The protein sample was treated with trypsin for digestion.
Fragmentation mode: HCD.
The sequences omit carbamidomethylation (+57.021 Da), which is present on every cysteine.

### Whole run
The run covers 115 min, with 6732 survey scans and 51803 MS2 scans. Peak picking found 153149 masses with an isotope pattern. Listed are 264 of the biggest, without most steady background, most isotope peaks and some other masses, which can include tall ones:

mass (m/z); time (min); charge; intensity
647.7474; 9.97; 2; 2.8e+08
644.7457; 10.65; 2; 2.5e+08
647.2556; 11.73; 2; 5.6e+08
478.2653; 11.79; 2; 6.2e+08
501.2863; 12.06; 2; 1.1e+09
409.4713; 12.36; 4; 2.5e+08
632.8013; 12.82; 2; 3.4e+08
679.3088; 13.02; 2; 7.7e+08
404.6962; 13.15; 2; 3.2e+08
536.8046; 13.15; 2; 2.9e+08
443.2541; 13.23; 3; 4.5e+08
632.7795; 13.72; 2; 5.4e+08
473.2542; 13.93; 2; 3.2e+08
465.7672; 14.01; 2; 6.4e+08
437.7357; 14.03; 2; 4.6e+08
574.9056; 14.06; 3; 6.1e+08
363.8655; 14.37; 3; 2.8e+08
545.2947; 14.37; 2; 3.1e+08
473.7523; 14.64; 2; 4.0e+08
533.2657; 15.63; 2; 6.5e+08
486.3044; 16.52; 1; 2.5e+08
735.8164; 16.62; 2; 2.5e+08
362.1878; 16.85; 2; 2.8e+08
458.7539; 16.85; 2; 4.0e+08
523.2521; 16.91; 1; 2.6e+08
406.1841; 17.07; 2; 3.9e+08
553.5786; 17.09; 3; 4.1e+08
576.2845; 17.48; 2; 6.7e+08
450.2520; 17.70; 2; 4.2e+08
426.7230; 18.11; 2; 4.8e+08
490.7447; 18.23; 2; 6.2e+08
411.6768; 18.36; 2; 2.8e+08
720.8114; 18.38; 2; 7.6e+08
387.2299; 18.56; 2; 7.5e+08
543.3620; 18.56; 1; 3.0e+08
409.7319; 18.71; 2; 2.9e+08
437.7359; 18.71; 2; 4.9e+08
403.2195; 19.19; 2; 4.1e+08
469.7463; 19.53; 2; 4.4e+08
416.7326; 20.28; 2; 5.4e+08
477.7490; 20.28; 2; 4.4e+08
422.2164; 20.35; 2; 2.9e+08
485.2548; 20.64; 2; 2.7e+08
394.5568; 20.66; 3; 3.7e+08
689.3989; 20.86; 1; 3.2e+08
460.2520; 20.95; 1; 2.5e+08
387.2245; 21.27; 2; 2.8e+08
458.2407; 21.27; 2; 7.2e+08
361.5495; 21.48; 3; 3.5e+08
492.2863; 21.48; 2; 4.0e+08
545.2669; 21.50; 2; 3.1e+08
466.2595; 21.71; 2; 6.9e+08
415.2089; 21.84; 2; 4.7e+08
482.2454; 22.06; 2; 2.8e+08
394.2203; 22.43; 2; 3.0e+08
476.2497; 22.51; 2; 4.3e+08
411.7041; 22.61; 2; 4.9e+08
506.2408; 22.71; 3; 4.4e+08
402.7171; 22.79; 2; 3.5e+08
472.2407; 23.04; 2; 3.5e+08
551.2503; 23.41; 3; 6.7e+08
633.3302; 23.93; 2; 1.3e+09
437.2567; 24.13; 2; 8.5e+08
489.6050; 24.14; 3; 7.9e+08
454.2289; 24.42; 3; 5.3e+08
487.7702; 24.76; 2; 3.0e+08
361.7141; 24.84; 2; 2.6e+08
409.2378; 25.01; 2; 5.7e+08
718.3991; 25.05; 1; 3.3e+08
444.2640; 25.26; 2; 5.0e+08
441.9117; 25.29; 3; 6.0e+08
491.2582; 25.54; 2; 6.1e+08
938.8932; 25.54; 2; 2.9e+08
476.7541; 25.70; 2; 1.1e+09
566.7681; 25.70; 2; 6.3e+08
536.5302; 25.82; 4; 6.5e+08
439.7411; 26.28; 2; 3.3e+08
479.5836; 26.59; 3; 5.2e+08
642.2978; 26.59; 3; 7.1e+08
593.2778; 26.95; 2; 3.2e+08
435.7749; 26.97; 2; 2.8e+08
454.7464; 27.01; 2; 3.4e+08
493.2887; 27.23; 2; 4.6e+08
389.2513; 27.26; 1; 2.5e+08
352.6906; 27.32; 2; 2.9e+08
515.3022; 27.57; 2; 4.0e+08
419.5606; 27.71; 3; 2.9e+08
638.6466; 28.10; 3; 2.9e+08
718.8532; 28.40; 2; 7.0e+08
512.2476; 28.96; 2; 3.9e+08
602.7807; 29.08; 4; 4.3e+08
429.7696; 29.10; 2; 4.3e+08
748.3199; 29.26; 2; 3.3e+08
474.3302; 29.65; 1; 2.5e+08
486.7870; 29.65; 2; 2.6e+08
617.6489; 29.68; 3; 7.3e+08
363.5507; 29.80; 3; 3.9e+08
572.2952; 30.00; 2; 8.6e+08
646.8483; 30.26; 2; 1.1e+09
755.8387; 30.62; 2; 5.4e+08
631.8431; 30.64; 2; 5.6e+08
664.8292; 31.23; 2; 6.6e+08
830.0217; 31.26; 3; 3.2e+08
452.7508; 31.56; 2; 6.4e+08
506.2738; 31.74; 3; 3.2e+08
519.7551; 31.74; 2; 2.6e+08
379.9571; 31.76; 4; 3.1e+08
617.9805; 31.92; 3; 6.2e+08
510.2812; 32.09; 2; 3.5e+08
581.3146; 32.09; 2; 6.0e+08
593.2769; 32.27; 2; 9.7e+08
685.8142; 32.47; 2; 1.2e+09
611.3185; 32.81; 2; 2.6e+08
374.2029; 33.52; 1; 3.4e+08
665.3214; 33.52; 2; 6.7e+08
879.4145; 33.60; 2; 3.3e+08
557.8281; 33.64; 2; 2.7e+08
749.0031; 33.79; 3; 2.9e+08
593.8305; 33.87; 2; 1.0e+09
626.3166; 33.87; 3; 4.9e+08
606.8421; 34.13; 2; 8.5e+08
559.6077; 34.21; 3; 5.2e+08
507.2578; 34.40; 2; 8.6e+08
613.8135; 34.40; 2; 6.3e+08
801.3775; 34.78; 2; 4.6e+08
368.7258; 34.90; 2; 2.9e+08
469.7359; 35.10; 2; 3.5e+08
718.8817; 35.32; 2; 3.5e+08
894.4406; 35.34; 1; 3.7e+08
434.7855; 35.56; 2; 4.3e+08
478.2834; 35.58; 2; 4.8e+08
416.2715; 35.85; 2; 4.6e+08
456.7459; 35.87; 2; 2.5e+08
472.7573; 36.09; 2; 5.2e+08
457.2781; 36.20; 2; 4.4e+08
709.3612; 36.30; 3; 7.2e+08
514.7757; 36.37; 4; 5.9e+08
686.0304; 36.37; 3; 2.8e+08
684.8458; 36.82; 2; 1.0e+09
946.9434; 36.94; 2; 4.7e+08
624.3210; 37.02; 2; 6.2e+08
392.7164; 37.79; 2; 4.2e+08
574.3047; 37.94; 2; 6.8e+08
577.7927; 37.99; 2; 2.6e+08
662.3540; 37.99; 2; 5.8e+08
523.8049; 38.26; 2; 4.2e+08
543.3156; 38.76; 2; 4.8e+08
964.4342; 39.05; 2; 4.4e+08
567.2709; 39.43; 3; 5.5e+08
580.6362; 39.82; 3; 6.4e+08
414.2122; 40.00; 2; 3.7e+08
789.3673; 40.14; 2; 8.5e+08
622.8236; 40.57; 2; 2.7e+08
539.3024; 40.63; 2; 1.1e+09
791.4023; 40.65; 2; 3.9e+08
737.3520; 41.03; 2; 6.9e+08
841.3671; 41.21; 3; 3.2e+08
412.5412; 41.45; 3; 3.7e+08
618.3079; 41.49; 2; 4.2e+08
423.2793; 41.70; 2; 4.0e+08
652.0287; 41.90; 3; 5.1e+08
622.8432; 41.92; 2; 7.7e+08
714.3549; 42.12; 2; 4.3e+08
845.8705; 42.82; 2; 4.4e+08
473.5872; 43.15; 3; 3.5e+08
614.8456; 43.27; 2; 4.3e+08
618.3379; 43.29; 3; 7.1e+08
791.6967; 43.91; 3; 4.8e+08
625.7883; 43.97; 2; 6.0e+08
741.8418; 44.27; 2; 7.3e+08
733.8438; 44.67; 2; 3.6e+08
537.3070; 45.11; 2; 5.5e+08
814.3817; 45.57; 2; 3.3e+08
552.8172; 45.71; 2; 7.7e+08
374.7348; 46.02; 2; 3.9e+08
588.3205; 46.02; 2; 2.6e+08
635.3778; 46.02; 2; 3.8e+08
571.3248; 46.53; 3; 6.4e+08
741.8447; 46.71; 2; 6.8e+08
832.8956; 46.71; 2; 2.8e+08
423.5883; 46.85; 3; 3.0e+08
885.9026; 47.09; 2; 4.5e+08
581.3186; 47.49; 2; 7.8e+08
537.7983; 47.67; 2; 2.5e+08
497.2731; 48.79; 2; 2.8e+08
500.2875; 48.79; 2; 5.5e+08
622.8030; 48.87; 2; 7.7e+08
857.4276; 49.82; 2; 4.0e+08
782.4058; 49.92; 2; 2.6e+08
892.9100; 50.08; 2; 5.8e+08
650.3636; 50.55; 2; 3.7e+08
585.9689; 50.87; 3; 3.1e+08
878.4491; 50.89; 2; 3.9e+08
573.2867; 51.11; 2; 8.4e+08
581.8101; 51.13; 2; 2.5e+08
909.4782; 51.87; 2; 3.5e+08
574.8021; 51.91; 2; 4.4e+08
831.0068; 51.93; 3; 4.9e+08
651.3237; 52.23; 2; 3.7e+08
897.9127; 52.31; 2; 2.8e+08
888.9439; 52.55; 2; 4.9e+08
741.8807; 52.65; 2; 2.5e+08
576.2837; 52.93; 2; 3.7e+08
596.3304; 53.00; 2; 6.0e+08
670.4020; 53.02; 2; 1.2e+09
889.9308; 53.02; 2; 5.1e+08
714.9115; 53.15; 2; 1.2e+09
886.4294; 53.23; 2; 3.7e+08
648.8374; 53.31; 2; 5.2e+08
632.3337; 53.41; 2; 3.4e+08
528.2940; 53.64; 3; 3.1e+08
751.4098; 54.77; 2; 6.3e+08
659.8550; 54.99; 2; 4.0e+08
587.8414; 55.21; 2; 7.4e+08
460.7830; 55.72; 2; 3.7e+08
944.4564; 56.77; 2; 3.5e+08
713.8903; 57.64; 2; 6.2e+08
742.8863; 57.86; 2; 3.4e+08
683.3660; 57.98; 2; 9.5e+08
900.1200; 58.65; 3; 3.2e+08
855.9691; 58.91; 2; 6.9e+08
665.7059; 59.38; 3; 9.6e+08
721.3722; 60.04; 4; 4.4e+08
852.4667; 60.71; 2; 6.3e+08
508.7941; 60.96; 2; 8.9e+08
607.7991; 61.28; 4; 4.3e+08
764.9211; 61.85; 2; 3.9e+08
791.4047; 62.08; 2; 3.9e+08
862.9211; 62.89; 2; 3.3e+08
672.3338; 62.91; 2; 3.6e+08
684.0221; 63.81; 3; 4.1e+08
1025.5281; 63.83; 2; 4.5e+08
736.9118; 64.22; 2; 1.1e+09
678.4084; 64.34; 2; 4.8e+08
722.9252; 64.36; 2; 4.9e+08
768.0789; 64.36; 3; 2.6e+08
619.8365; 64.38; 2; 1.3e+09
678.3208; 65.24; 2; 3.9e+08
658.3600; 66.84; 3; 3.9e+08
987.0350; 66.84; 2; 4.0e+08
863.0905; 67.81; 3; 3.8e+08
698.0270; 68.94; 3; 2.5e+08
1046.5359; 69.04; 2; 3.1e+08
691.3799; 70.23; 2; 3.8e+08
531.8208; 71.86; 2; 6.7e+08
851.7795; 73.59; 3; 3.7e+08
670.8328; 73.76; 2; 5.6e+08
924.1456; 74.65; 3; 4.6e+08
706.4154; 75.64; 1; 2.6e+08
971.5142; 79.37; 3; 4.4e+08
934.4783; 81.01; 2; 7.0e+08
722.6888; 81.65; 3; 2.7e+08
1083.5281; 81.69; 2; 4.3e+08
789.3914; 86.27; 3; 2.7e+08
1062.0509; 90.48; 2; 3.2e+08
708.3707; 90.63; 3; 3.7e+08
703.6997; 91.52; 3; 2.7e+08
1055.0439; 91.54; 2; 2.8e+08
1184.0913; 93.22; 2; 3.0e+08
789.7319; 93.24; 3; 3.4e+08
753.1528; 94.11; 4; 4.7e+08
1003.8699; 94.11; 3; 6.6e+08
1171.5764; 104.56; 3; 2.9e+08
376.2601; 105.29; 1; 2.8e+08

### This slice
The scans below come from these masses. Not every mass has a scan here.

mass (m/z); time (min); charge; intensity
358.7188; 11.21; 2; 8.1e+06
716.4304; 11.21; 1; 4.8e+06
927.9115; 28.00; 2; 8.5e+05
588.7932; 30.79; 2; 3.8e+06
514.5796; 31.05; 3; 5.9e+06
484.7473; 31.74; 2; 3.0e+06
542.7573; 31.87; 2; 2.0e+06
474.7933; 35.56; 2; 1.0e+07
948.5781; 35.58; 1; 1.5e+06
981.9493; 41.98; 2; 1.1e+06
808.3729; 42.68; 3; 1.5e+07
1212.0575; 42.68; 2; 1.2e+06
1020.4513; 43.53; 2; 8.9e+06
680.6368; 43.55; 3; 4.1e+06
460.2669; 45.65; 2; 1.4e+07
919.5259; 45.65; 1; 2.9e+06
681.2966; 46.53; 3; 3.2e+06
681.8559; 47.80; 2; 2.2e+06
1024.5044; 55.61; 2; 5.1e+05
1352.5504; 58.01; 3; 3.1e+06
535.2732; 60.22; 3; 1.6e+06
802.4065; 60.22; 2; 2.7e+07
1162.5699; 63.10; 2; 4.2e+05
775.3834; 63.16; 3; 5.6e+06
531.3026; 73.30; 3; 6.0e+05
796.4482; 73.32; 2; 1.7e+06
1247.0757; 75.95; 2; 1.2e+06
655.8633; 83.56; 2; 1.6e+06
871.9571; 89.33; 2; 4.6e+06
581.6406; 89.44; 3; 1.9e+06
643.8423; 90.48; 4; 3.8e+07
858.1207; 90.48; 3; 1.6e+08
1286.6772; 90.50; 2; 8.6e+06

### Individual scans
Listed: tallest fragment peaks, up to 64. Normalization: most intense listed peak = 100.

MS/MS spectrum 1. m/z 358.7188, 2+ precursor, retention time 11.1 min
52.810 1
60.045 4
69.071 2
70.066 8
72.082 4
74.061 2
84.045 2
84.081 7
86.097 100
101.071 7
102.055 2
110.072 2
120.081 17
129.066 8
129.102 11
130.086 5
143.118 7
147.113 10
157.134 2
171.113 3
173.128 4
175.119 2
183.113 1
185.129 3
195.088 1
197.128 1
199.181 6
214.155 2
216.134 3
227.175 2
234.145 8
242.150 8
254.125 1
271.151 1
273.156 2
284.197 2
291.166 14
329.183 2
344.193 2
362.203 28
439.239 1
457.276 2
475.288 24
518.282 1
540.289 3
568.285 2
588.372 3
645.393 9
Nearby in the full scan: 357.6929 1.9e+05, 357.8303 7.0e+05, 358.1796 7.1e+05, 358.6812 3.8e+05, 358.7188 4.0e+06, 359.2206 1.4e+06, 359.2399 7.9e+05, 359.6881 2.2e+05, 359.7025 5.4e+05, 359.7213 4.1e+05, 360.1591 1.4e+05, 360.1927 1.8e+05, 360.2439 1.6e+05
ID: AGIIAGSK [almost certain, 99%]
Fragment ions:
| m/z | ion |
|---|---|
| 147.113 | y1 |
| 234.145 | y2 |
| 291.166 | y3 |
| 362.203 | y4 |
| 475.288 | y5 |
| 588.372 | y6 |
| 645.393 | y7 |
| 129.066 | b2 |
| 242.150 | b3 |
| 129.102 | y1-H2O |
| 130.086 | y1-NH3 |
| 216.134 | y2-H2O |
| 273.156 | y3-H2O |
| 344.193 | y4-H2O |
| 457.276 | y5-H2O |
| 101.071 | a2 |
| 214.155 | a3 |
| 143.118 | int GI-CO |
| 157.134 | int IA-CO |
| 171.113 | int GI |
| 185.129 | int IA |
| 199.181 | int II-CO |
| 227.175 | int II |
| 284.197 | int GII |
| 329.183 | int IAGS |
| 60.045 | S immonium |
| 84.081 | K-NH3 immonium |
| 86.097 | L/I immonium |

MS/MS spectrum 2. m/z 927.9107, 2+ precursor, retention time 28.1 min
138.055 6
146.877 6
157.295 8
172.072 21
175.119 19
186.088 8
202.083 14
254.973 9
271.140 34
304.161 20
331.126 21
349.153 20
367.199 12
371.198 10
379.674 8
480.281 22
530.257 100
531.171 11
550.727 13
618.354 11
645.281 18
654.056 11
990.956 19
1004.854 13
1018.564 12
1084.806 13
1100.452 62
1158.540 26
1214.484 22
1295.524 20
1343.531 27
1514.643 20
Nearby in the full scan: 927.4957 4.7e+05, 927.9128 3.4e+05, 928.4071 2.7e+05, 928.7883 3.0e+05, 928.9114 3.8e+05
ID: GNVAGLENPNEDDPEER [almost certain, 99%]
Fragment ions:
| m/z | ion |
|---|---|
| 175.119 | y1 |
| 304.161 | y2 |
| 530.257 | y4 |
| 645.281 | y5 |
| 1100.452 | y9 |
| 550.727 | y9++ |
| 1214.484 | y10 |
| 1343.531 | y11 |
| 172.072 | b2 |
| 271.140 | b3 |

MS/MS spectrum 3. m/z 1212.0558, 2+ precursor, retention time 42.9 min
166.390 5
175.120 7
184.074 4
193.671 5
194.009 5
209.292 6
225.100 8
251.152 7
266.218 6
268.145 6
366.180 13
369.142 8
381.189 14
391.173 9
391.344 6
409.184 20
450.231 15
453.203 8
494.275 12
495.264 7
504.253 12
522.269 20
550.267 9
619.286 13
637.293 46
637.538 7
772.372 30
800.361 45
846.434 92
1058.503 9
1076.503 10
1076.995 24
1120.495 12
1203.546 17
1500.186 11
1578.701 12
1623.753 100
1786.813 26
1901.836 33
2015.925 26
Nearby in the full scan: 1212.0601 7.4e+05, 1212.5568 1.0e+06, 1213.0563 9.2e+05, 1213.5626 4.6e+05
ID: SPSHLDYPVSESYDGPLESTSR [highly likely, 90%]
Fragment ions:
| m/z | ion |
|---|---|
| 175.120 | y1 |
| 450.231 | y4 |
| 846.434 | y8 |
| 1623.753 | y15 |
| 1786.813 | y16 |
| 1901.836 | y17 |
| 1076.503 | y19++ |
| 409.184 | b4 |
| 522.269 | b5 |
| 637.293 | b6 |
| 800.361 | b7 |
| 391.173 | b4-H2O |
| 504.253 | b5-H2O |
| 619.286 | b6-H2O |
| 381.189 | a4 |
| 494.275 | a5 |
| 1203.546 | p-NH3++ |
| 225.100 | int SH |
| 251.152 | int HL |
| 366.180 | int HLD |
| 550.267 | int PSHLD |

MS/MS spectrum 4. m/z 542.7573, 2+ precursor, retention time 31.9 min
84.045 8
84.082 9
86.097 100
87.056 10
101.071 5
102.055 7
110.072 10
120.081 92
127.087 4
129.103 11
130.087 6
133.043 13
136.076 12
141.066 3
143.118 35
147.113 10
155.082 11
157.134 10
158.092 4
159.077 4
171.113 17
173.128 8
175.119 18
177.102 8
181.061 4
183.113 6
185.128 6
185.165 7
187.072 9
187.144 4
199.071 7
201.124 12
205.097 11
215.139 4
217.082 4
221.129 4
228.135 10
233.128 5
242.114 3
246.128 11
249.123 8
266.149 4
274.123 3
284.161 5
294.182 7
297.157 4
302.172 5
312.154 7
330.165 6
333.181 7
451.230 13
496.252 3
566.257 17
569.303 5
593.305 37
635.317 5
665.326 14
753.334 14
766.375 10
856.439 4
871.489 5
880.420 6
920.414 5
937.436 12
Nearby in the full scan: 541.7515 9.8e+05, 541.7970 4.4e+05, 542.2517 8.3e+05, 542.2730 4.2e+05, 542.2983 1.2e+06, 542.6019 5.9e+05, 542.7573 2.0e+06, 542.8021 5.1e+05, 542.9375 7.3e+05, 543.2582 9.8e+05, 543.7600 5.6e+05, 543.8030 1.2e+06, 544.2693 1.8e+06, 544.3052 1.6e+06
ID: FGNTVDFER [almost certain, 99%]
Fragment ions:
| m/z | ion |
|---|---|
| 175.119 | y1 |
| 451.230 | y3 |
| 566.257 | y4 |
| 665.326 | y5 |
| 766.375 | y6 |
| 880.420 | y7 |
| 937.436 | y8 |
| 205.097 | b2 |
| 158.092 | y1-NH3 |
| 920.414 | y8-NH3 |
| 177.102 | a2 |
| 84.045 | E-H2O immonium |
| 87.056 | N immonium |
| 102.055 | E immonium |
| 120.081 | F immonium |

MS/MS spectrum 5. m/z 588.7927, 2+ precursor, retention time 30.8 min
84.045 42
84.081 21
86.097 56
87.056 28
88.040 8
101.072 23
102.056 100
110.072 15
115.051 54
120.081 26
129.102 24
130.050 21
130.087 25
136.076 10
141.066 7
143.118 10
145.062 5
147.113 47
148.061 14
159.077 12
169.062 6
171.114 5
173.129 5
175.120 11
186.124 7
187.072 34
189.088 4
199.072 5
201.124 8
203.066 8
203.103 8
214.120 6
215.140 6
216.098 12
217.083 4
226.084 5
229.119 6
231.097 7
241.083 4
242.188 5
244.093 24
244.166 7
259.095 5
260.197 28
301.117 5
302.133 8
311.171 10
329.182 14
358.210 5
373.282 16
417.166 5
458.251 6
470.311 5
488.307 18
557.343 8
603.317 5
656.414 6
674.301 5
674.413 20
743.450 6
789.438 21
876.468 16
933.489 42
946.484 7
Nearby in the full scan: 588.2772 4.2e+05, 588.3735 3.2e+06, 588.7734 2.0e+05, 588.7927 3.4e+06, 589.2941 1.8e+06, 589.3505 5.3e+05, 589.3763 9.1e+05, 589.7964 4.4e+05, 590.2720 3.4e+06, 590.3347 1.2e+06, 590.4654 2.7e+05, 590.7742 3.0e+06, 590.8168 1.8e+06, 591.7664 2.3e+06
ID: GGEGSDSVDLLK [almost certain, 99%]
Fragment ions:
| m/z | ion |
|---|---|
| 147.113 | y1 |
| 260.197 | y2 |
| 373.282 | y3 |
| 488.307 | y4 |
| 674.413 | y6 |
| 789.438 | y7 |
| 876.468 | y8 |
| 933.489 | y9 |
| 115.051 | b2 |
| 244.093 | b3 |
| 301.117 | b4 |
| 129.102 | y1-H2O |
| 130.087 | y1-NH3 |
| 242.188 | y2-H2O |
| 226.084 | b3-H2O |
| 87.056 | a2 |
| 216.098 | a3 |
| 145.062 | int GS |
| 159.077 | int GE-CO |
| 169.062 | int GE-H2O |
| 187.072 | int GE |
| 201.124 | int DL-CO |
| 203.066 | int SD |
| 229.119 | int DL |
| 302.133 | int DSV |
| 84.045 | E-H2O immonium |
| 84.081 | K-NH3 immonium |
| 86.097 | L/I immonium |
| 88.040 | D immonium |
| 102.056 | E immonium |

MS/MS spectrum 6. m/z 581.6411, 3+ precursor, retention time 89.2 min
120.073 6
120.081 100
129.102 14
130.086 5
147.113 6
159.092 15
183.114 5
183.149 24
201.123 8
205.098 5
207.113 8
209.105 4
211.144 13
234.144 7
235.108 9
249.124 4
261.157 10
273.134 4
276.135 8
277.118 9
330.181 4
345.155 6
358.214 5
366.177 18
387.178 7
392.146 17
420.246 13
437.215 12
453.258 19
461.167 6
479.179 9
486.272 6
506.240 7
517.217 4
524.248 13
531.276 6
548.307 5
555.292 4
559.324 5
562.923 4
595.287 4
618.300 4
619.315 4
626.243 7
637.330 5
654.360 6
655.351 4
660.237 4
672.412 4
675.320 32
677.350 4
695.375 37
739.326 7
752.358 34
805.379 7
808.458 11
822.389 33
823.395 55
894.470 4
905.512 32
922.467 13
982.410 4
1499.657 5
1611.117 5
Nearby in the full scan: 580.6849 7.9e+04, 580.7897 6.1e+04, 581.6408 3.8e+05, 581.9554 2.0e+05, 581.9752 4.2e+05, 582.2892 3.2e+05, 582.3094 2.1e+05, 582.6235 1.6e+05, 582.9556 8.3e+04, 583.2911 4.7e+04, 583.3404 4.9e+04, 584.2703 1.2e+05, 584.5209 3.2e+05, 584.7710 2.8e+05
ID: LSFEDFVPIFQSVSK [almost certain, 99%]
Fragment ions:
| m/z | ion |
|---|---|
| 147.113 | y1 |
| 234.144 | y2 |
| 420.246 | y4 |
| 548.307 | y5 |
| 695.375 | y6 |
| 808.458 | y7 |
| 905.512 | y8 |
| 453.258 | y8++ |
| 201.123 | b2 |
| 739.326 | b6 |
| 129.102 | y1-H2O |
| 130.086 | y1-NH3 |
| 531.276 | y5-NH3 |
| 183.114 | b2-H2O |
| 330.181 | b3-H2O |
| 358.214 | int PIF |
| 392.146 | int FED |
| 479.179 | int SFED |
| 486.272 | int PIFQ |
| 120.081 | F immonium |
Likely co-fragmented peptide: DLHASLDAVFGGNWNK (3+), giving y2 261.157, b3 366.177, b4 437.215, b5 524.248, y5 618.300, b6 637.330, y6 675.320, b7 752.358, y7 822.389, b8 823.395, b9 922.467

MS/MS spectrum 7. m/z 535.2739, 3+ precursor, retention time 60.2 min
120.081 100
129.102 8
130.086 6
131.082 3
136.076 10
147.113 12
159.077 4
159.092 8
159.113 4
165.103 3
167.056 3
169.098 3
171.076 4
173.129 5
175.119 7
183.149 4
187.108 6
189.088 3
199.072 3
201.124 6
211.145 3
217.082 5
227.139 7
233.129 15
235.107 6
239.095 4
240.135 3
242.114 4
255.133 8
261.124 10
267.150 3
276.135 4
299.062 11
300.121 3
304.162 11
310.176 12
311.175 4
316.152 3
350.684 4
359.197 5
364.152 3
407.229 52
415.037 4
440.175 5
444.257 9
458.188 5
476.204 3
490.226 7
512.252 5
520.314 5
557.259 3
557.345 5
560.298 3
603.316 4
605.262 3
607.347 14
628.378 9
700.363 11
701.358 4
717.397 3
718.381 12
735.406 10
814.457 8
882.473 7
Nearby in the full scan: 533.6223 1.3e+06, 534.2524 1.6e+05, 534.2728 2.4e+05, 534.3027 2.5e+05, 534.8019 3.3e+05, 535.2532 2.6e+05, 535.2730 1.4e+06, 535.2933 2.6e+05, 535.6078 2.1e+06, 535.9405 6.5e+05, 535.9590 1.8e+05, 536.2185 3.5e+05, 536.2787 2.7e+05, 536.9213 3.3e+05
ID: VSATSEFFQSLPYK [almost certain, 99%]
Fragment ions:
| m/z | ion |
|---|---|
| 147.113 | y1 |
| 310.176 | y2 |
| 407.229 | y3 |
| 520.314 | y4 |
| 607.347 | y5 |
| 735.406 | y6 |
| 882.473 | y7 |
| 187.108 | b2 |
| 359.197 | b4 |
| 129.102 | y1-H2O |
| 130.086 | y1-NH3 |
| 717.397 | y6-H2O |
| 718.381 | y6-NH3 |
| 169.098 | b2-H2O |
| 240.135 | b3-H2O |
| 557.259 | b6-H2O |
| 159.113 | a2 |
| 131.082 | int SA-CO |
| 159.077 | int SA |
| 171.076 | int TS-H2O |
| 173.129 | int SL-CO |
| 183.149 | int LP-CO |
| 189.088 | int TS |
| 199.072 | int SE-H2O |
| 201.124 | int SL |
| 211.145 | int LP |
| 217.082 | int SE |
| 233.129 | int PY-CO |
| 261.124 | int PY |
| 276.135 | int FQ |
| 364.152 | int SEF |
| 120.081 | F immonium |
| 136.076 | Y immonium |

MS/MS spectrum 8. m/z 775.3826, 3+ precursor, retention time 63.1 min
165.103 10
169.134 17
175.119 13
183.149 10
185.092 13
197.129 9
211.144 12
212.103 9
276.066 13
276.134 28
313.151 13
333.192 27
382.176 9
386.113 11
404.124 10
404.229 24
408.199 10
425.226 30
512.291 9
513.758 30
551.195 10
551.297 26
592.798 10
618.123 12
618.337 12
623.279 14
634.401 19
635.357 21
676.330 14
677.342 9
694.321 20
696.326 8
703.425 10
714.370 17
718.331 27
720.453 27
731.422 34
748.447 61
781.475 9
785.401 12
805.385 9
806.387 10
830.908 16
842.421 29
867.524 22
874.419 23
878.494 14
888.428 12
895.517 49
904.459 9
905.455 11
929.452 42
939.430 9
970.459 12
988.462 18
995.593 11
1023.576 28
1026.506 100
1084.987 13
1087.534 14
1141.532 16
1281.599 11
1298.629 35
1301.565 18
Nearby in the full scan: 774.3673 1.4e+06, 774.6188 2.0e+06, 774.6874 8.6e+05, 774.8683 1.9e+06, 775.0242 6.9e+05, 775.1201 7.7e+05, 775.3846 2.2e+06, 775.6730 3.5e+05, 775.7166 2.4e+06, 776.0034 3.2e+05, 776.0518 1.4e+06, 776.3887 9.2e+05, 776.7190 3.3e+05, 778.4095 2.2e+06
ID: NPGRPLLFQCDPSGAYFAWK [almost certain, 99%]
Fragment ions:
| m/z | ion |
|---|---|
| 333.192 | y2 |
| 404.229 | y3 |
| 551.297 | y4 |
| 785.401 | y6 |
| 842.421 | y7 |
| 929.452 | y8 |
| 1026.506 | y9 |
| 513.758 | y9++ |
| 1141.532 | y10 |
| 1301.565 | y11 |
| 212.103 | b2 |
| 425.226 | b4 |
| 635.357 | b6 |
| 748.447 | b7 |
| 895.517 | b8 |
| 1023.576 | b9 |
| 512.291 | b9++ |
| 1298.629 | b11 |
| 408.199 | b4-NH3 |
| 618.337 | b6-NH3 |
| 731.422 | b7-NH3 |
| 878.494 | b8-NH3 |
| 1281.599 | b11-NH3 |
| 720.453 | a7 |
| 867.524 | a8 |
| 183.149 | int PL-CO |
| 185.092 | int PS |
| 211.144 | int PL |
| 276.066 | int CD |
| 276.134 | int FQ |
| 313.151 | int PSGA |
| 382.176 | int AYF |
| 404.124 | int QCD |
| 551.195 | int FQCD |
| 623.279 | int PSGAYF |
| 634.401 | int PGRPLL |

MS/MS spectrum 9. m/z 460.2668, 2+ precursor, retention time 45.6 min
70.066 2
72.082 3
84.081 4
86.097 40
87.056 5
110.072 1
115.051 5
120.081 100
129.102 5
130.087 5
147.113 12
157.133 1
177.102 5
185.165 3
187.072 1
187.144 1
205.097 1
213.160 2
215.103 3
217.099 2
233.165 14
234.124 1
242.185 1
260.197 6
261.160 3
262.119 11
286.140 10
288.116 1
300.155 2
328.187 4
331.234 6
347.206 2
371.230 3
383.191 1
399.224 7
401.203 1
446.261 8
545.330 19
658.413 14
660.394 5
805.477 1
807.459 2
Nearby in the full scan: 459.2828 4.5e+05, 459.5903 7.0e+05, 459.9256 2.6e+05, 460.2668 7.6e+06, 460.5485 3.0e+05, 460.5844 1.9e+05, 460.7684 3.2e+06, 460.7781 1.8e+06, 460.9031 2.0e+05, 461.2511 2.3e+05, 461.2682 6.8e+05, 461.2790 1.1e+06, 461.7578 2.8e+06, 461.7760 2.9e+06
ID: GGFLVDAIK [almost certain, 99%]
Fragment ions:
| m/z | ion |
|---|---|
| 147.113 | y1 |
| 260.197 | y2 |
| 331.234 | y3 |
| 446.261 | y4 |
| 545.330 | y5 |
| 658.413 | y6 |
| 805.477 | y7 |
| 115.051 | b2 |
| 262.119 | b3 |
| 129.102 | y1-H2O |
| 130.087 | y1-NH3 |
| 242.185 | y2-H2O |
| 87.056 | a2 |
| 234.124 | a3 |
| 177.102 | int GF-CO |
| 185.165 | int LV-CO |
| 187.072 | int DA |
| 205.097 | int GF |
| 213.160 | int LV |
| 215.103 | int VD |
| 233.165 | int FL-CO |
| 261.160 | int FL |
| 286.140 | int VDA |
| 300.155 | int DAI |
| 328.187 | int LVD |
| 399.224 | int LVDA |
| 72.082 | V immonium |
| 84.081 | K-NH3 immonium |
| 86.097 | L/I immonium |
| 120.081 | F immonium |

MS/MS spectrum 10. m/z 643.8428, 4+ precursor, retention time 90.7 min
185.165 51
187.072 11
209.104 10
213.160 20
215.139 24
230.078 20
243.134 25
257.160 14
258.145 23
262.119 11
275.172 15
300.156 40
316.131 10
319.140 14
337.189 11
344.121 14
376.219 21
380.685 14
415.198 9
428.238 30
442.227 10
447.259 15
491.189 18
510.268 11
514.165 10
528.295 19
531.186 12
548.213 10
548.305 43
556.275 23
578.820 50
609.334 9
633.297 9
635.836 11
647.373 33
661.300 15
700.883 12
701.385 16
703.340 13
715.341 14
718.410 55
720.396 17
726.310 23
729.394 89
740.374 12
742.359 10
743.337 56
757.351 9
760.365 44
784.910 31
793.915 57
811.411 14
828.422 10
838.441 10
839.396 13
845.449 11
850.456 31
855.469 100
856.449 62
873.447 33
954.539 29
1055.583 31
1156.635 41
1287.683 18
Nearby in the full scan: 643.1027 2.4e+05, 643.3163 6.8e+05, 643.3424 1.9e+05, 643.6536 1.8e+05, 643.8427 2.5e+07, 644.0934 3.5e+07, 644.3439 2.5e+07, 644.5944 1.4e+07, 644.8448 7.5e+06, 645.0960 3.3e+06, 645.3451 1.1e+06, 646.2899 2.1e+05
ID: VINDNFGIIEGLMTTVHAVTATQK [almost certain, 99%]
Fragment ions:
| m/z | ion |
|---|---|
| 275.172 | y2 |
| 376.219 | y3 |
| 447.259 | y4 |
| 548.305 | y5 |
| 647.373 | y6 |
| 718.410 | y7 |
| 855.469 | y8 |
| 428.238 | y8++ |
| 954.539 | y9 |
| 1055.583 | y10 |
| 528.295 | y10++ |
| 1156.635 | y11 |
| 578.820 | y11++ |
| 1287.683 | y12 |
| 700.883 | y13++ |
| 729.394 | y14++ |
| 793.915 | y15++ |
| 850.456 | y16++ |
| 213.160 | b2 |
| 442.227 | b4 |
| 556.275 | b5 |
| 703.340 | b6 |
| 760.365 | b7 |
| 873.447 | b8 |
| 257.160 | y2-H2O |
| 258.145 | y2-NH3 |
| 701.385 | y7-NH3 |
| 838.441 | y8-NH3 |
| 784.910 | y15-H2O++ |
| 742.359 | b7-H2O |
| 743.337 | b7-NH3 |
| 185.165 | a2 |
| 845.449 | a8 |
| 187.072 | int EG |
| 209.104 | int HA |
| 215.139 | int IE-CO |
| 230.078 | int ND |
| 243.134 | int IE |
| 262.119 | int NF |
| 300.156 | int IEG |
| 319.140 | int NFG |
| 344.121 | int NDN |
| 491.189 | int NDNF |

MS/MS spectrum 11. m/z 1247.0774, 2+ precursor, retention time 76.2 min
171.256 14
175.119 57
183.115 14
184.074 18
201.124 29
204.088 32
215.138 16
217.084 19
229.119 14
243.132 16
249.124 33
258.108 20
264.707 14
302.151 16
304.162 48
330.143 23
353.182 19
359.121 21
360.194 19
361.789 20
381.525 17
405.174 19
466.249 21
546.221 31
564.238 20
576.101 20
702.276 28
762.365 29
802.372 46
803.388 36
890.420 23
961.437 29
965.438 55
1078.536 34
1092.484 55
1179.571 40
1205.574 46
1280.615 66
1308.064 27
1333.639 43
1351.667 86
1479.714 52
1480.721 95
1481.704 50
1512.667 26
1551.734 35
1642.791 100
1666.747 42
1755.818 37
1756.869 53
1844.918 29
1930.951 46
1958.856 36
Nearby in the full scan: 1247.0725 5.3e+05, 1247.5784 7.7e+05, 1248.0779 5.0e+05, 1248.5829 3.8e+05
ID: EFADTSSIYQATTLYSTFYER [almost certain, 99%]
Fragment ions:
| m/z | ion |
|---|---|
| 175.119 | y1 |
| 304.162 | y2 |
| 802.372 | y6 |
| 965.438 | y7 |
| 1078.536 | y8 |
| 1179.571 | y9 |
| 1280.615 | y10 |
| 1351.667 | y11 |
| 1479.714 | y12 |
| 1642.791 | y13 |
| 564.238 | b5 |
| 1333.639 | y11-H2O |
| 330.143 | b3-H2O |
| 546.221 | b5-H2O |
| 249.124 | a2 |
| 183.115 | int SI-H2O |
| 201.124 | int SI |
| 215.138 | int TL |
| 217.084 | int DT |

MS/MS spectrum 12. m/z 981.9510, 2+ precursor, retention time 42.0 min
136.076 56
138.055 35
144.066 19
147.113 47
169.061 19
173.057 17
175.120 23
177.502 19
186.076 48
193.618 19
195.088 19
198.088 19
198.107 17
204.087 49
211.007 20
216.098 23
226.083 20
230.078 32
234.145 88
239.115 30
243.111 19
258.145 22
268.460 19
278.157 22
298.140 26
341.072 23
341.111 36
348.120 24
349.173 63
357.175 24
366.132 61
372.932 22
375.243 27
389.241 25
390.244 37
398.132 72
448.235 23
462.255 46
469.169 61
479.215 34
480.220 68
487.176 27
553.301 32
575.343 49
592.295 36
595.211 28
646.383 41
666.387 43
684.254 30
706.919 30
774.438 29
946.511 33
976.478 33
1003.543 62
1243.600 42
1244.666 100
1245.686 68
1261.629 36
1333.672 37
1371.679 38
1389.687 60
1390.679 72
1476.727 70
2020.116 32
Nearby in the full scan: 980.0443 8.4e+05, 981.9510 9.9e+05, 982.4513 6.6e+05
ID: EGGDGASGAEEGTAQALLDSK [almost certain, 99%]
Fragment ions:
| m/z | ion |
|---|---|
| 147.113 | y1 |
| 234.145 | y2 |
| 349.173 | y3 |
| 462.255 | y4 |
| 575.343 | y5 |
| 646.383 | y6 |
| 774.438 | y7 |
| 946.511 | y9 |
| 1003.543 | y10 |
| 1261.629 | y12 |
| 1389.687 | y14 |
| 1476.727 | y15 |
| 487.176 | b6 |
| 1371.679 | y14-H2O |
| 169.061 | b2-H2O |
| 226.083 | b3-H2O |
| 341.111 | b4-H2O |
| 398.132 | b5-H2O |
| 469.169 | b6-H2O |
| 684.254 | b9-H2O |
| 216.098 | a3 |
| 173.057 | int GD |
| 230.078 | int GGD |
| 1390.679 | y14 iso1 |

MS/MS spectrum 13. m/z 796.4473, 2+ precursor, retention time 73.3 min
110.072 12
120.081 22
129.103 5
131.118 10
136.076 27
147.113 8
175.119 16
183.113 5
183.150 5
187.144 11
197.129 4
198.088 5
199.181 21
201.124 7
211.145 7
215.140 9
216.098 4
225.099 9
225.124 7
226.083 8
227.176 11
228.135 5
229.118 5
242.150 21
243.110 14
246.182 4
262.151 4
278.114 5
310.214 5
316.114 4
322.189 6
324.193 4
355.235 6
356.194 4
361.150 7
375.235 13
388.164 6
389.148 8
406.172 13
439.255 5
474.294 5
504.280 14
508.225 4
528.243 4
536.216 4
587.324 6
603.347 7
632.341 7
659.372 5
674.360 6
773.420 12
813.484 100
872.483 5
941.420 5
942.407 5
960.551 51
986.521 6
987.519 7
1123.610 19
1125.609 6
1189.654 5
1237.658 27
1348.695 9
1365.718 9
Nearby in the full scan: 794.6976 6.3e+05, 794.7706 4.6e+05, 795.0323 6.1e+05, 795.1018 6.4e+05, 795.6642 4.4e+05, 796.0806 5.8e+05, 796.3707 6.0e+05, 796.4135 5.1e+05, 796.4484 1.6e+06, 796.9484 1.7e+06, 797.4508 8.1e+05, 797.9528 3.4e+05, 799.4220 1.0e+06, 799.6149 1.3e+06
ID: LLQNYFPLVELSR [almost certain, 99%]
Fragment ions:
| m/z | ion |
|---|---|
| 175.119 | y1 |
| 262.151 | y2 |
| 375.235 | y3 |
| 504.280 | y4 |
| 603.347 | y5 |
| 813.484 | y7 |
| 960.551 | y8 |
| 1123.610 | y9 |
| 1237.658 | y10 |
| 1365.718 | y11 |
| 227.176 | b2 |
| 355.235 | b3 |
| 632.341 | b5 |
| 1348.695 | y11-NH3 |
| 674.360 | y11-H2O++ |
| 199.181 | a2 |
| 183.113 | int LS-H2O |
| 183.150 | int PL-CO |
| 201.124 | int LS |
| 211.145 | int PL |
| 229.118 | int VE |
| 243.110 | int QN |
| 278.114 | int NY |
| 310.214 | int PLV |
| 356.194 | int LQN |
| 406.172 | int QNY |
| 439.255 | int PLVE |
| 120.081 | F immonium |
| 136.076 | Y immonium |
Likely co-fragmented peptide: LQESEVHSIYTLNVNGQEVVK (3+), giving y1 147.113, b2 242.150, y2 246.182, y4 474.294, y6 659.372, y7 773.420, y8 872.483, y9 986.521

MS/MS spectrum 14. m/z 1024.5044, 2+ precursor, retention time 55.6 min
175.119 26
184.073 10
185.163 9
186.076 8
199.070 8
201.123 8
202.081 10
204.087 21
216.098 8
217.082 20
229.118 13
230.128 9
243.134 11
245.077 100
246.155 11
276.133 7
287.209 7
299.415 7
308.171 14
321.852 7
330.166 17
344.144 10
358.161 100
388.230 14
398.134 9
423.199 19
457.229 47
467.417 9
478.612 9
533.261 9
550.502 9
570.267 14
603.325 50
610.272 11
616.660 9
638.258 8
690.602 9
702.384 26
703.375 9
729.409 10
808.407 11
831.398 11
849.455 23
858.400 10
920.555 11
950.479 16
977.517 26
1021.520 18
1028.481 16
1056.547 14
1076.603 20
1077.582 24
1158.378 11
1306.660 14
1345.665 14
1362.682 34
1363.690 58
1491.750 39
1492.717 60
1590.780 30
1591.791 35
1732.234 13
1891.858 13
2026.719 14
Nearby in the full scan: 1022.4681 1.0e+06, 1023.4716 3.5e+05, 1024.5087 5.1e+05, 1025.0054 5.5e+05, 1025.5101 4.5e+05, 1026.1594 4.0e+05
ID: DEIVVEGN(+0.98)DVQFVSQAAAR [more likely than not, 65%]
Fragment ions:
| m/z | ion |
|---|---|
| 175.119 | y1 |
| 246.155 | y2 |
| 388.230 | y4 |
| 603.325 | y6 |
| 702.384 | y7 |
| 849.455 | y8 |
| 977.517 | y9 |
| 1076.603 | y10 |
| 1306.660 | y12 |
| 1492.717 | y14 |
| 1591.791 | y15 |
| 245.077 | b2 |
| 358.161 | b3 |
| 457.229 | b4 |
| 1345.665 | y13-H2O |
| 217.082 | a2 |
| 330.166 | a3 |
| 201.123 | int VE-CO |
| 216.098 | int SQ |
| 229.118 | int VE |
| 243.134 | int EI |
| 276.133 | int QF |

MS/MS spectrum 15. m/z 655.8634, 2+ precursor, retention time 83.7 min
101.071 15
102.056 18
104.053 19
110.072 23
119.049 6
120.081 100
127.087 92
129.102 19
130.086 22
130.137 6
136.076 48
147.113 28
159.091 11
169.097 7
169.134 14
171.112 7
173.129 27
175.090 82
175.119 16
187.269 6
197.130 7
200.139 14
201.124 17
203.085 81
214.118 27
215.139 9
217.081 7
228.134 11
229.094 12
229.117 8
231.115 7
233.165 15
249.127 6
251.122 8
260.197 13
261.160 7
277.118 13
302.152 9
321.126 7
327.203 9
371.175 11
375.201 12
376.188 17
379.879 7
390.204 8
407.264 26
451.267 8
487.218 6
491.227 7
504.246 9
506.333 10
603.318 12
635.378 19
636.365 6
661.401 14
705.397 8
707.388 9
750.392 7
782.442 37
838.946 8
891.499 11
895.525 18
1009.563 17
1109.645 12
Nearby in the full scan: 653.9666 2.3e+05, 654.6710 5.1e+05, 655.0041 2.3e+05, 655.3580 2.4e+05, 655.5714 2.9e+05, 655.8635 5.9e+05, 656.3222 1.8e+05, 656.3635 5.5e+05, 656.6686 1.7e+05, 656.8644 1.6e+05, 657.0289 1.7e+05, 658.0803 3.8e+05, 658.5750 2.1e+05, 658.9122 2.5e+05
ID: AMVNLFEVFIK [almost certain, 99%]
Fragment ions:
| m/z | ion |
|---|---|
| 147.113 | y1 |
| 260.197 | y2 |
| 407.264 | y3 |
| 506.333 | y4 |
| 635.378 | y5 |
| 782.442 | y6 |
| 895.525 | y7 |
| 1009.563 | y8 |
| 203.085 | b2 |
| 302.152 | b3 |
| 129.102 | y1-H2O |
| 130.086 | y1-NH3 |
| 175.090 | a2 |
| 200.139 | int NL-CO |
| 201.124 | int EV-CO |
| 214.118 | int VN |
| 228.134 | int NL |
| 229.117 | int EV |
| 231.115 | int MV |
| 233.165 | int LF-CO |
| 261.160 | int LF |
| 277.118 | int FE |
| 327.203 | int VNL |
| 375.201 | int NLF |
| 376.188 | int FEV |
| 390.204 | int LFE |
| 504.246 | int NLFE |
| 102.056 | E immonium |
| 104.053 | M immonium |
| 120.081 | F immonium |

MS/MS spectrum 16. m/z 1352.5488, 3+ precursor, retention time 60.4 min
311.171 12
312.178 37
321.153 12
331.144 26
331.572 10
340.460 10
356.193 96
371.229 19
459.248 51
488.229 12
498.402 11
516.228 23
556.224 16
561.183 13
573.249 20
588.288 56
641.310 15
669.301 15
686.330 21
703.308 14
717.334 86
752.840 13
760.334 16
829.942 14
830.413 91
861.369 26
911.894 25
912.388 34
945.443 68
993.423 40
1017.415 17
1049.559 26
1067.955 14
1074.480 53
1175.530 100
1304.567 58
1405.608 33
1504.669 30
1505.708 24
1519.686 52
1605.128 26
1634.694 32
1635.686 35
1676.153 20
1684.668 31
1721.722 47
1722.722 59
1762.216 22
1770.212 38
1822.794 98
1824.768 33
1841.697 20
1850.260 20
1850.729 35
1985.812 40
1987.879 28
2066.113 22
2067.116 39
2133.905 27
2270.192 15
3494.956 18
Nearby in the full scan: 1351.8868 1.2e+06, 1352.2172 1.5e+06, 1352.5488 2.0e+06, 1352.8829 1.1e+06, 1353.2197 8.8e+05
ID: no reliable match

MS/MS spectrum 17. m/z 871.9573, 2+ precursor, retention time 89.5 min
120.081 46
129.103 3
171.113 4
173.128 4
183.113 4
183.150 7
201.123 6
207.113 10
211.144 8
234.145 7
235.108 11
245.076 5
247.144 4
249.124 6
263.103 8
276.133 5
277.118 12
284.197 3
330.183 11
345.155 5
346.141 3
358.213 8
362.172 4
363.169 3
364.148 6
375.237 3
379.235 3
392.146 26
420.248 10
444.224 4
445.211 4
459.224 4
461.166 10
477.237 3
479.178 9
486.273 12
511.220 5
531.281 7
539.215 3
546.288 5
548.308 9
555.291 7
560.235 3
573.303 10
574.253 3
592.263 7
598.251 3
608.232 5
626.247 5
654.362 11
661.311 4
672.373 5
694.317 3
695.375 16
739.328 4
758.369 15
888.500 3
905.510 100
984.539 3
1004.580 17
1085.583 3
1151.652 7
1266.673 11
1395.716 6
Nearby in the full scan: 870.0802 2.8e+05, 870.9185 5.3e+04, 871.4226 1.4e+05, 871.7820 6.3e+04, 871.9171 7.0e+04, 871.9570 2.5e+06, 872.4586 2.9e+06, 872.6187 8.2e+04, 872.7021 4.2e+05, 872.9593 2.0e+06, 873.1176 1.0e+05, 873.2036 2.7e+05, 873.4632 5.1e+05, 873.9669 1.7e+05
Same neutral mass as scan 6, at another charge and at about the same time. Shared peaks include scan 6's b2, b6, y2, y4, y5, y6 and y8.
ID: LSFEDFVPIFQSVSK [almost certain, 99%]
Fragment ions:
| m/z | ion |
|---|---|
| 234.145 | y2 |
| 420.248 | y4 |
| 548.308 | y5 |
| 695.375 | y6 |
| 905.510 | y8 |
| 1004.580 | y9 |
| 1151.652 | y10 |
| 1266.673 | y11 |
| 1395.716 | y12 |
| 201.123 | b2 |
| 477.237 | b4 |
| 592.263 | b5 |
| 739.328 | b6 |
| 129.103 | y1-H2O |
| 531.281 | y5-NH3 |
| 183.113 | b2-H2O |
| 330.183 | b3-H2O |
| 459.224 | b4-H2O |
| 574.253 | b5-H2O |
| 173.128 | a2 |
| 183.150 | int PI-CO |
| 207.113 | int SF-CO |
| 211.144 | int PI |
| 235.108 | int SF |
| 245.076 | int ED |
| 247.144 | int FV |
| 249.124 | int FE-CO |
| 263.103 | int DF |
| 276.133 | int FQ |
| 277.118 | int FE |
| 345.155 | int FQS-H2O |
| 346.141 | int SFE-H2O |
| 358.213 | int PIF |
| 362.172 | int DFV |
| 363.169 | int FQS |
| 364.148 | int SFE |
| 392.146 | int FED |
| 479.178 | int SFED |
| 486.273 | int PIFQ |
| 539.215 | int FEDF |
| 573.303 | int PIFQS |
| 672.373 | int PIFQSV |
| 120.081 | F immonium |
Likely co-fragmented peptide: AVIANAPSSDAHVQQLEQAVATAETLIPDLEER (4+), giving b2 171.113, b3 284.197, y4 546.288, y6 758.369, y8 984.539, y9 1085.583

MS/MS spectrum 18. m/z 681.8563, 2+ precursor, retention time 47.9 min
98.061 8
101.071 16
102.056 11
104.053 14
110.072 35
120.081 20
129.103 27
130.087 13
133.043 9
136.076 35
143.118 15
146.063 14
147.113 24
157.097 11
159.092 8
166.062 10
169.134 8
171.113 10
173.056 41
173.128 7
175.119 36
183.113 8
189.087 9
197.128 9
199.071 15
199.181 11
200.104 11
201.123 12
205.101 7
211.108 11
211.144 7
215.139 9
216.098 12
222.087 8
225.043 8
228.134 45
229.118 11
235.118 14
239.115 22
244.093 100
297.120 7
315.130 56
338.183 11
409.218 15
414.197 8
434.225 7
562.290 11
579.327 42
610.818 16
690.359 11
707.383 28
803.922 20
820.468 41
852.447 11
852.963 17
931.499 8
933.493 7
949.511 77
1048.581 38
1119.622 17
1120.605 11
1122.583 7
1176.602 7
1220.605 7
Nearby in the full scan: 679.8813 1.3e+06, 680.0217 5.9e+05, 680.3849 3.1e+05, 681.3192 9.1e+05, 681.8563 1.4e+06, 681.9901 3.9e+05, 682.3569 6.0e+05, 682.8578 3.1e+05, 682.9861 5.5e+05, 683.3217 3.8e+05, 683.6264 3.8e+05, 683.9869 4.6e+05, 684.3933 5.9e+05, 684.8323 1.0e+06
ID: DGAAVELQGLAYR [almost certain, 99%]
Fragment ions:
| m/z | ion |
|---|---|
| 175.119 | y1 |
| 338.183 | y2 |
| 409.218 | y3 |
| 579.327 | y5 |
| 707.383 | y6 |
| 820.468 | y7 |
| 949.511 | y8 |
| 1048.581 | y9 |
| 1119.622 | y10 |
| 173.056 | b2 |
| 244.093 | b3 |
| 315.130 | b4 |
| 414.197 | b5 |
| 690.359 | y6-NH3 |
| 931.499 | y8-H2O |
| 297.120 | b4-H2O |
| 216.098 | a3 |
| 143.118 | int AV-CO |
| 171.113 | int AV |
| 200.104 | int GAA |
| 201.123 | int VE-CO |
| 211.108 | int VE-H2O |
| 229.118 | int VE |
| 101.071 | Q immonium |
| 102.056 | E immonium |
| 136.076 | Y immonium |

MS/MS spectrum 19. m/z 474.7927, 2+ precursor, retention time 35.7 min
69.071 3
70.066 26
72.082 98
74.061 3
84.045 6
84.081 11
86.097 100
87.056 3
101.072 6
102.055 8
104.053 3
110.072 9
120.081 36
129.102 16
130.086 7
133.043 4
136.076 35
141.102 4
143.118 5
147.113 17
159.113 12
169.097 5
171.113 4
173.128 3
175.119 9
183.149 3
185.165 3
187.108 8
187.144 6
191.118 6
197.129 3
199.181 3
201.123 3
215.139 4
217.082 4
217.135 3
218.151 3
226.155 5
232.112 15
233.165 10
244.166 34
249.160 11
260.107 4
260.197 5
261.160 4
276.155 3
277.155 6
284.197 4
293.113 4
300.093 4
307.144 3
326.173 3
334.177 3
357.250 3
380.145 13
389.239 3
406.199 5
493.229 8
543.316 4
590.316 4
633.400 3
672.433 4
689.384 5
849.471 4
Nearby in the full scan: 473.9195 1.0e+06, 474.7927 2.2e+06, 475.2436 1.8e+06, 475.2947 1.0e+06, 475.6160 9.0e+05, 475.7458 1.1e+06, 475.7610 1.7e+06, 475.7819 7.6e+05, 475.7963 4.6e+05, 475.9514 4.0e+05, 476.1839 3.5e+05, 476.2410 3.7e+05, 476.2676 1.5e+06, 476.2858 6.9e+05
ID: IYAVIIEK [highly likely, 95%]
Fragment ions:
| m/z | ion |
|---|---|
| 147.113 | y1 |
| 276.155 | y2 |
| 389.239 | y3 |
| 672.433 | y6 |
| 277.155 | b2 |
| 129.102 | y1-H2O |
| 130.086 | y1-NH3 |
| 249.160 | a2 |
| 143.118 | int AV-CO |
| 171.113 | int AV |
| 284.197 | int AVI |
| 334.177 | int YAV |
| 72.082 | V immonium |
| 84.045 | E-H2O immonium |
| 84.081 | K-NH3 immonium |
| 86.097 | L/I immonium |
| 102.055 | E immonium |
| 136.076 | Y immonium |

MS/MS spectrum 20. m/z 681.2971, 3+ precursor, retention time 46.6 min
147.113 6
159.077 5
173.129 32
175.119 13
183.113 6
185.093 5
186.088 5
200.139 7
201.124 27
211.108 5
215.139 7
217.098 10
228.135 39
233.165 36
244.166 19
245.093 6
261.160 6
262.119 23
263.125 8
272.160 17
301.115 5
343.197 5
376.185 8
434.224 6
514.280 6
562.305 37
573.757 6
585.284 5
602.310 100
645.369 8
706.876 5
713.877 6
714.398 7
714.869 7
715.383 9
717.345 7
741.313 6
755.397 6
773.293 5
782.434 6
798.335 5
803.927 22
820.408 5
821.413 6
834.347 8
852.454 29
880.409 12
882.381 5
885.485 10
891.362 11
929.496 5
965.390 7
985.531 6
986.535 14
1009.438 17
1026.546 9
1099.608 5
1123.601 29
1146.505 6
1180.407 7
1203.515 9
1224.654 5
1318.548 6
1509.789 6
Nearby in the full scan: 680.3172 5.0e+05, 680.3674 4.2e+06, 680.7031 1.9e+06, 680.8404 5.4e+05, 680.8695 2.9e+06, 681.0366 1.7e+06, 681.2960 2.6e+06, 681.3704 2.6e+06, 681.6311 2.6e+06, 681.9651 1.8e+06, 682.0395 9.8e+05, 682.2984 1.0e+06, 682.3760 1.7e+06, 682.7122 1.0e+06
ID: LFDANYDGHEYDPMQAR [almost certain, 99%]
Fragment ions:
| m/z | ion |
|---|---|
| 175.119 | y1 |
| 602.310 | y5 |
| 717.345 | y6 |
| 880.409 | y7 |
| 1009.438 | y8 |
| 1146.505 | y9 |
| 573.757 | y9++ |
| 1203.515 | y10 |
| 1318.548 | y11 |
| 741.313 | y12++ |
| 798.335 | y13++ |
| 891.362 | y15++ |
| 261.160 | b2 |
| 376.185 | b3 |
| 585.284 | y5-NH3 |
| 233.165 | a2 |
| 301.115 | int DAN |

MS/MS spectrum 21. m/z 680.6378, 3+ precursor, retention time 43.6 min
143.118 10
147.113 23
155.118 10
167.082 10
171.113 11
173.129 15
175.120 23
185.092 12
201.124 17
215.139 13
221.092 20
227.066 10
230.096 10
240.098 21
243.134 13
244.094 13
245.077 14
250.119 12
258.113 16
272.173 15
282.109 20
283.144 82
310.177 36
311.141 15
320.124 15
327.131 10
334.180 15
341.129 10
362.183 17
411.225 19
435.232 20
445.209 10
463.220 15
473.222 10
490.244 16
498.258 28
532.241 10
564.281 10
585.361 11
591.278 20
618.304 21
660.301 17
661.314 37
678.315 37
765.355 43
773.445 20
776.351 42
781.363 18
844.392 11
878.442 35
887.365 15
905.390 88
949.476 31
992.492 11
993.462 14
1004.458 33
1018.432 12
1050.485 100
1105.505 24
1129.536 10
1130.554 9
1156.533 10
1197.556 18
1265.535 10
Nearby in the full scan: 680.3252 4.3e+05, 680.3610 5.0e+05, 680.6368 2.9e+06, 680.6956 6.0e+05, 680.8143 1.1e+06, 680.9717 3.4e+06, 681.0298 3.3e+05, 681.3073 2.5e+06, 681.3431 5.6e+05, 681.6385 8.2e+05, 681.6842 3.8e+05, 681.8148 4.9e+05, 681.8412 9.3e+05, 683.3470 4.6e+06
ID: YGLEQSPCTVEDYSTYK [almost certain, 99%]
Fragment ions:
| m/z | ion |
|---|---|
| 147.113 | y1 |
| 310.177 | y2 |
| 411.225 | y3 |
| 498.258 | y4 |
| 661.314 | y5 |
| 776.351 | y6 |
| 905.390 | y7 |
| 1004.458 | y8 |
| 1105.505 | y9 |
| 1265.535 | y10 |
| 221.092 | b2 |
| 334.180 | b3 |
| 463.220 | b4 |
| 591.278 | b5 |
| 678.315 | b6 |
| 445.209 | b4-H2O |
| 660.301 | b6-H2O |
| 1018.432 | b9-H2O |
Likely co-fragmented peptide: YFGDLSNEYPR (2+), giving y1 175.120, y2 272.173, b2 311.141, y3 435.232, y4 564.281, y6 765.355, y7 878.442, y8 993.462, y9 1050.485, y10 1197.556

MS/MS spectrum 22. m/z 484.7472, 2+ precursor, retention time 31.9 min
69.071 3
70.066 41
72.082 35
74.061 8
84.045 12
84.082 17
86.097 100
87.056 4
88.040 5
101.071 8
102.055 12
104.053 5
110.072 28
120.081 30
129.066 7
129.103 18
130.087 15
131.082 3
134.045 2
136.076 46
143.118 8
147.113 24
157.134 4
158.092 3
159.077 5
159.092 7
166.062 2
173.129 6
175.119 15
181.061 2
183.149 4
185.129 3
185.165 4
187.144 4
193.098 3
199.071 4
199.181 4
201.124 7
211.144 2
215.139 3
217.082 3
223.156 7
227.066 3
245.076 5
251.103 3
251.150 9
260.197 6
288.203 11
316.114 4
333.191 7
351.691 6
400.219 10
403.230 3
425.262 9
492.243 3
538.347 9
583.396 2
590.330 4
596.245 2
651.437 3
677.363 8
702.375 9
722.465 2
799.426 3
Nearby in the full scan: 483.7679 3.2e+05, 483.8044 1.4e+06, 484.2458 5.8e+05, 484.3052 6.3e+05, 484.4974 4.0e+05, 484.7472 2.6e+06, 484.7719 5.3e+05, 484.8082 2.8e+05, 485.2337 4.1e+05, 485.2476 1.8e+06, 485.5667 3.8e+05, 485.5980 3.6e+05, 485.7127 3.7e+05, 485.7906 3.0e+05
ID: AGYSSGLWK [almost certain, 99%]
Fragment ions:
| m/z | ion |
|---|---|
| 147.113 | y1 |
| 333.191 | y2 |
| 590.330 | y5 |
| 677.363 | y6 |
| 129.066 | b2 |
| 129.103 | y1-H2O |
| 130.087 | y1-NH3 |
| 101.071 | a2 |
| 84.082 | K-NH3 immonium |
| 86.097 | L/I immonium |
| 136.076 | Y immonium |
| 159.092 | W immonium |
Likely co-fragmented peptide: EDALLHLR (2+), giving y1 175.119, b2 245.076, y2 288.203, b3 316.114, y3 425.262, y4 538.347, y6 722.465

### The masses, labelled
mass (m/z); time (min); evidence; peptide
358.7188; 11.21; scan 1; AGIIAGSK
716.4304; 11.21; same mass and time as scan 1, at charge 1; AGIIAGSK
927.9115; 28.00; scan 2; GNVAGLENPNEDDPEER
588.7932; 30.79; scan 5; GGEGSDSVDLLK
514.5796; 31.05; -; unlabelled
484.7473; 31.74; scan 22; AGYSSGLWK
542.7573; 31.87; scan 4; FGNTVDFER
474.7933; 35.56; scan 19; IYAVIIEK
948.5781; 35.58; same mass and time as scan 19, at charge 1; IYAVIIEK
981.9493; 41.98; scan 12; EGGDGASGAEEGTAQALLDSK
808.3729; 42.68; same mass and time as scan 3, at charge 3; SPSHLDYPVSESYDGPLESTSR
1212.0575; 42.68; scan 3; SPSHLDYPVSESYDGPLESTSR
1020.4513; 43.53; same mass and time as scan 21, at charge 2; YGLEQSPCTVEDYSTYK
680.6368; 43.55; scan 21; YGLEQSPCTVEDYSTYK
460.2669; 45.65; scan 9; GGFLVDAIK
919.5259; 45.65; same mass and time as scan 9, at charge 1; GGFLVDAIK
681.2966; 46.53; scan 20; LFDANYDGHEYDPMQAR
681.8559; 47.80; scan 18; DGAAVELQGLAYR
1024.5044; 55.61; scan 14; DEIVVEGN(+0.98)DVQFVSQAAAR (uncertain)
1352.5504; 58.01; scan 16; unlabelled
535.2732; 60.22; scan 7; VSATSEFFQSLPYK
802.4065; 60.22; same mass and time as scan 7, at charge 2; VSATSEFFQSLPYK
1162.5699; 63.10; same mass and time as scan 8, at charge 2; NPGRPLLFQCDPSGAYFAWK
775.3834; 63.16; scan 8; NPGRPLLFQCDPSGAYFAWK
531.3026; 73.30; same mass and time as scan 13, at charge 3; LLQNYFPLVELSR
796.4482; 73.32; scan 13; LLQNYFPLVELSR
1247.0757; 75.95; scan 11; EFADTSSIYQATTLYSTFYER
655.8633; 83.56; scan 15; AMVNLFEVFIK
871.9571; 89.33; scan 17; LSFEDFVPIFQSVSK
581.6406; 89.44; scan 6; LSFEDFVPIFQSVSK
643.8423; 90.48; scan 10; VINDNFGIIEGLMTTVHAVTATQK
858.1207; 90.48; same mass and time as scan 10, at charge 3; VINDNFGIIEGLMTTVHAVTATQK
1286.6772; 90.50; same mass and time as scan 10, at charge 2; VINDNFGIIEGLMTTVHAVTATQK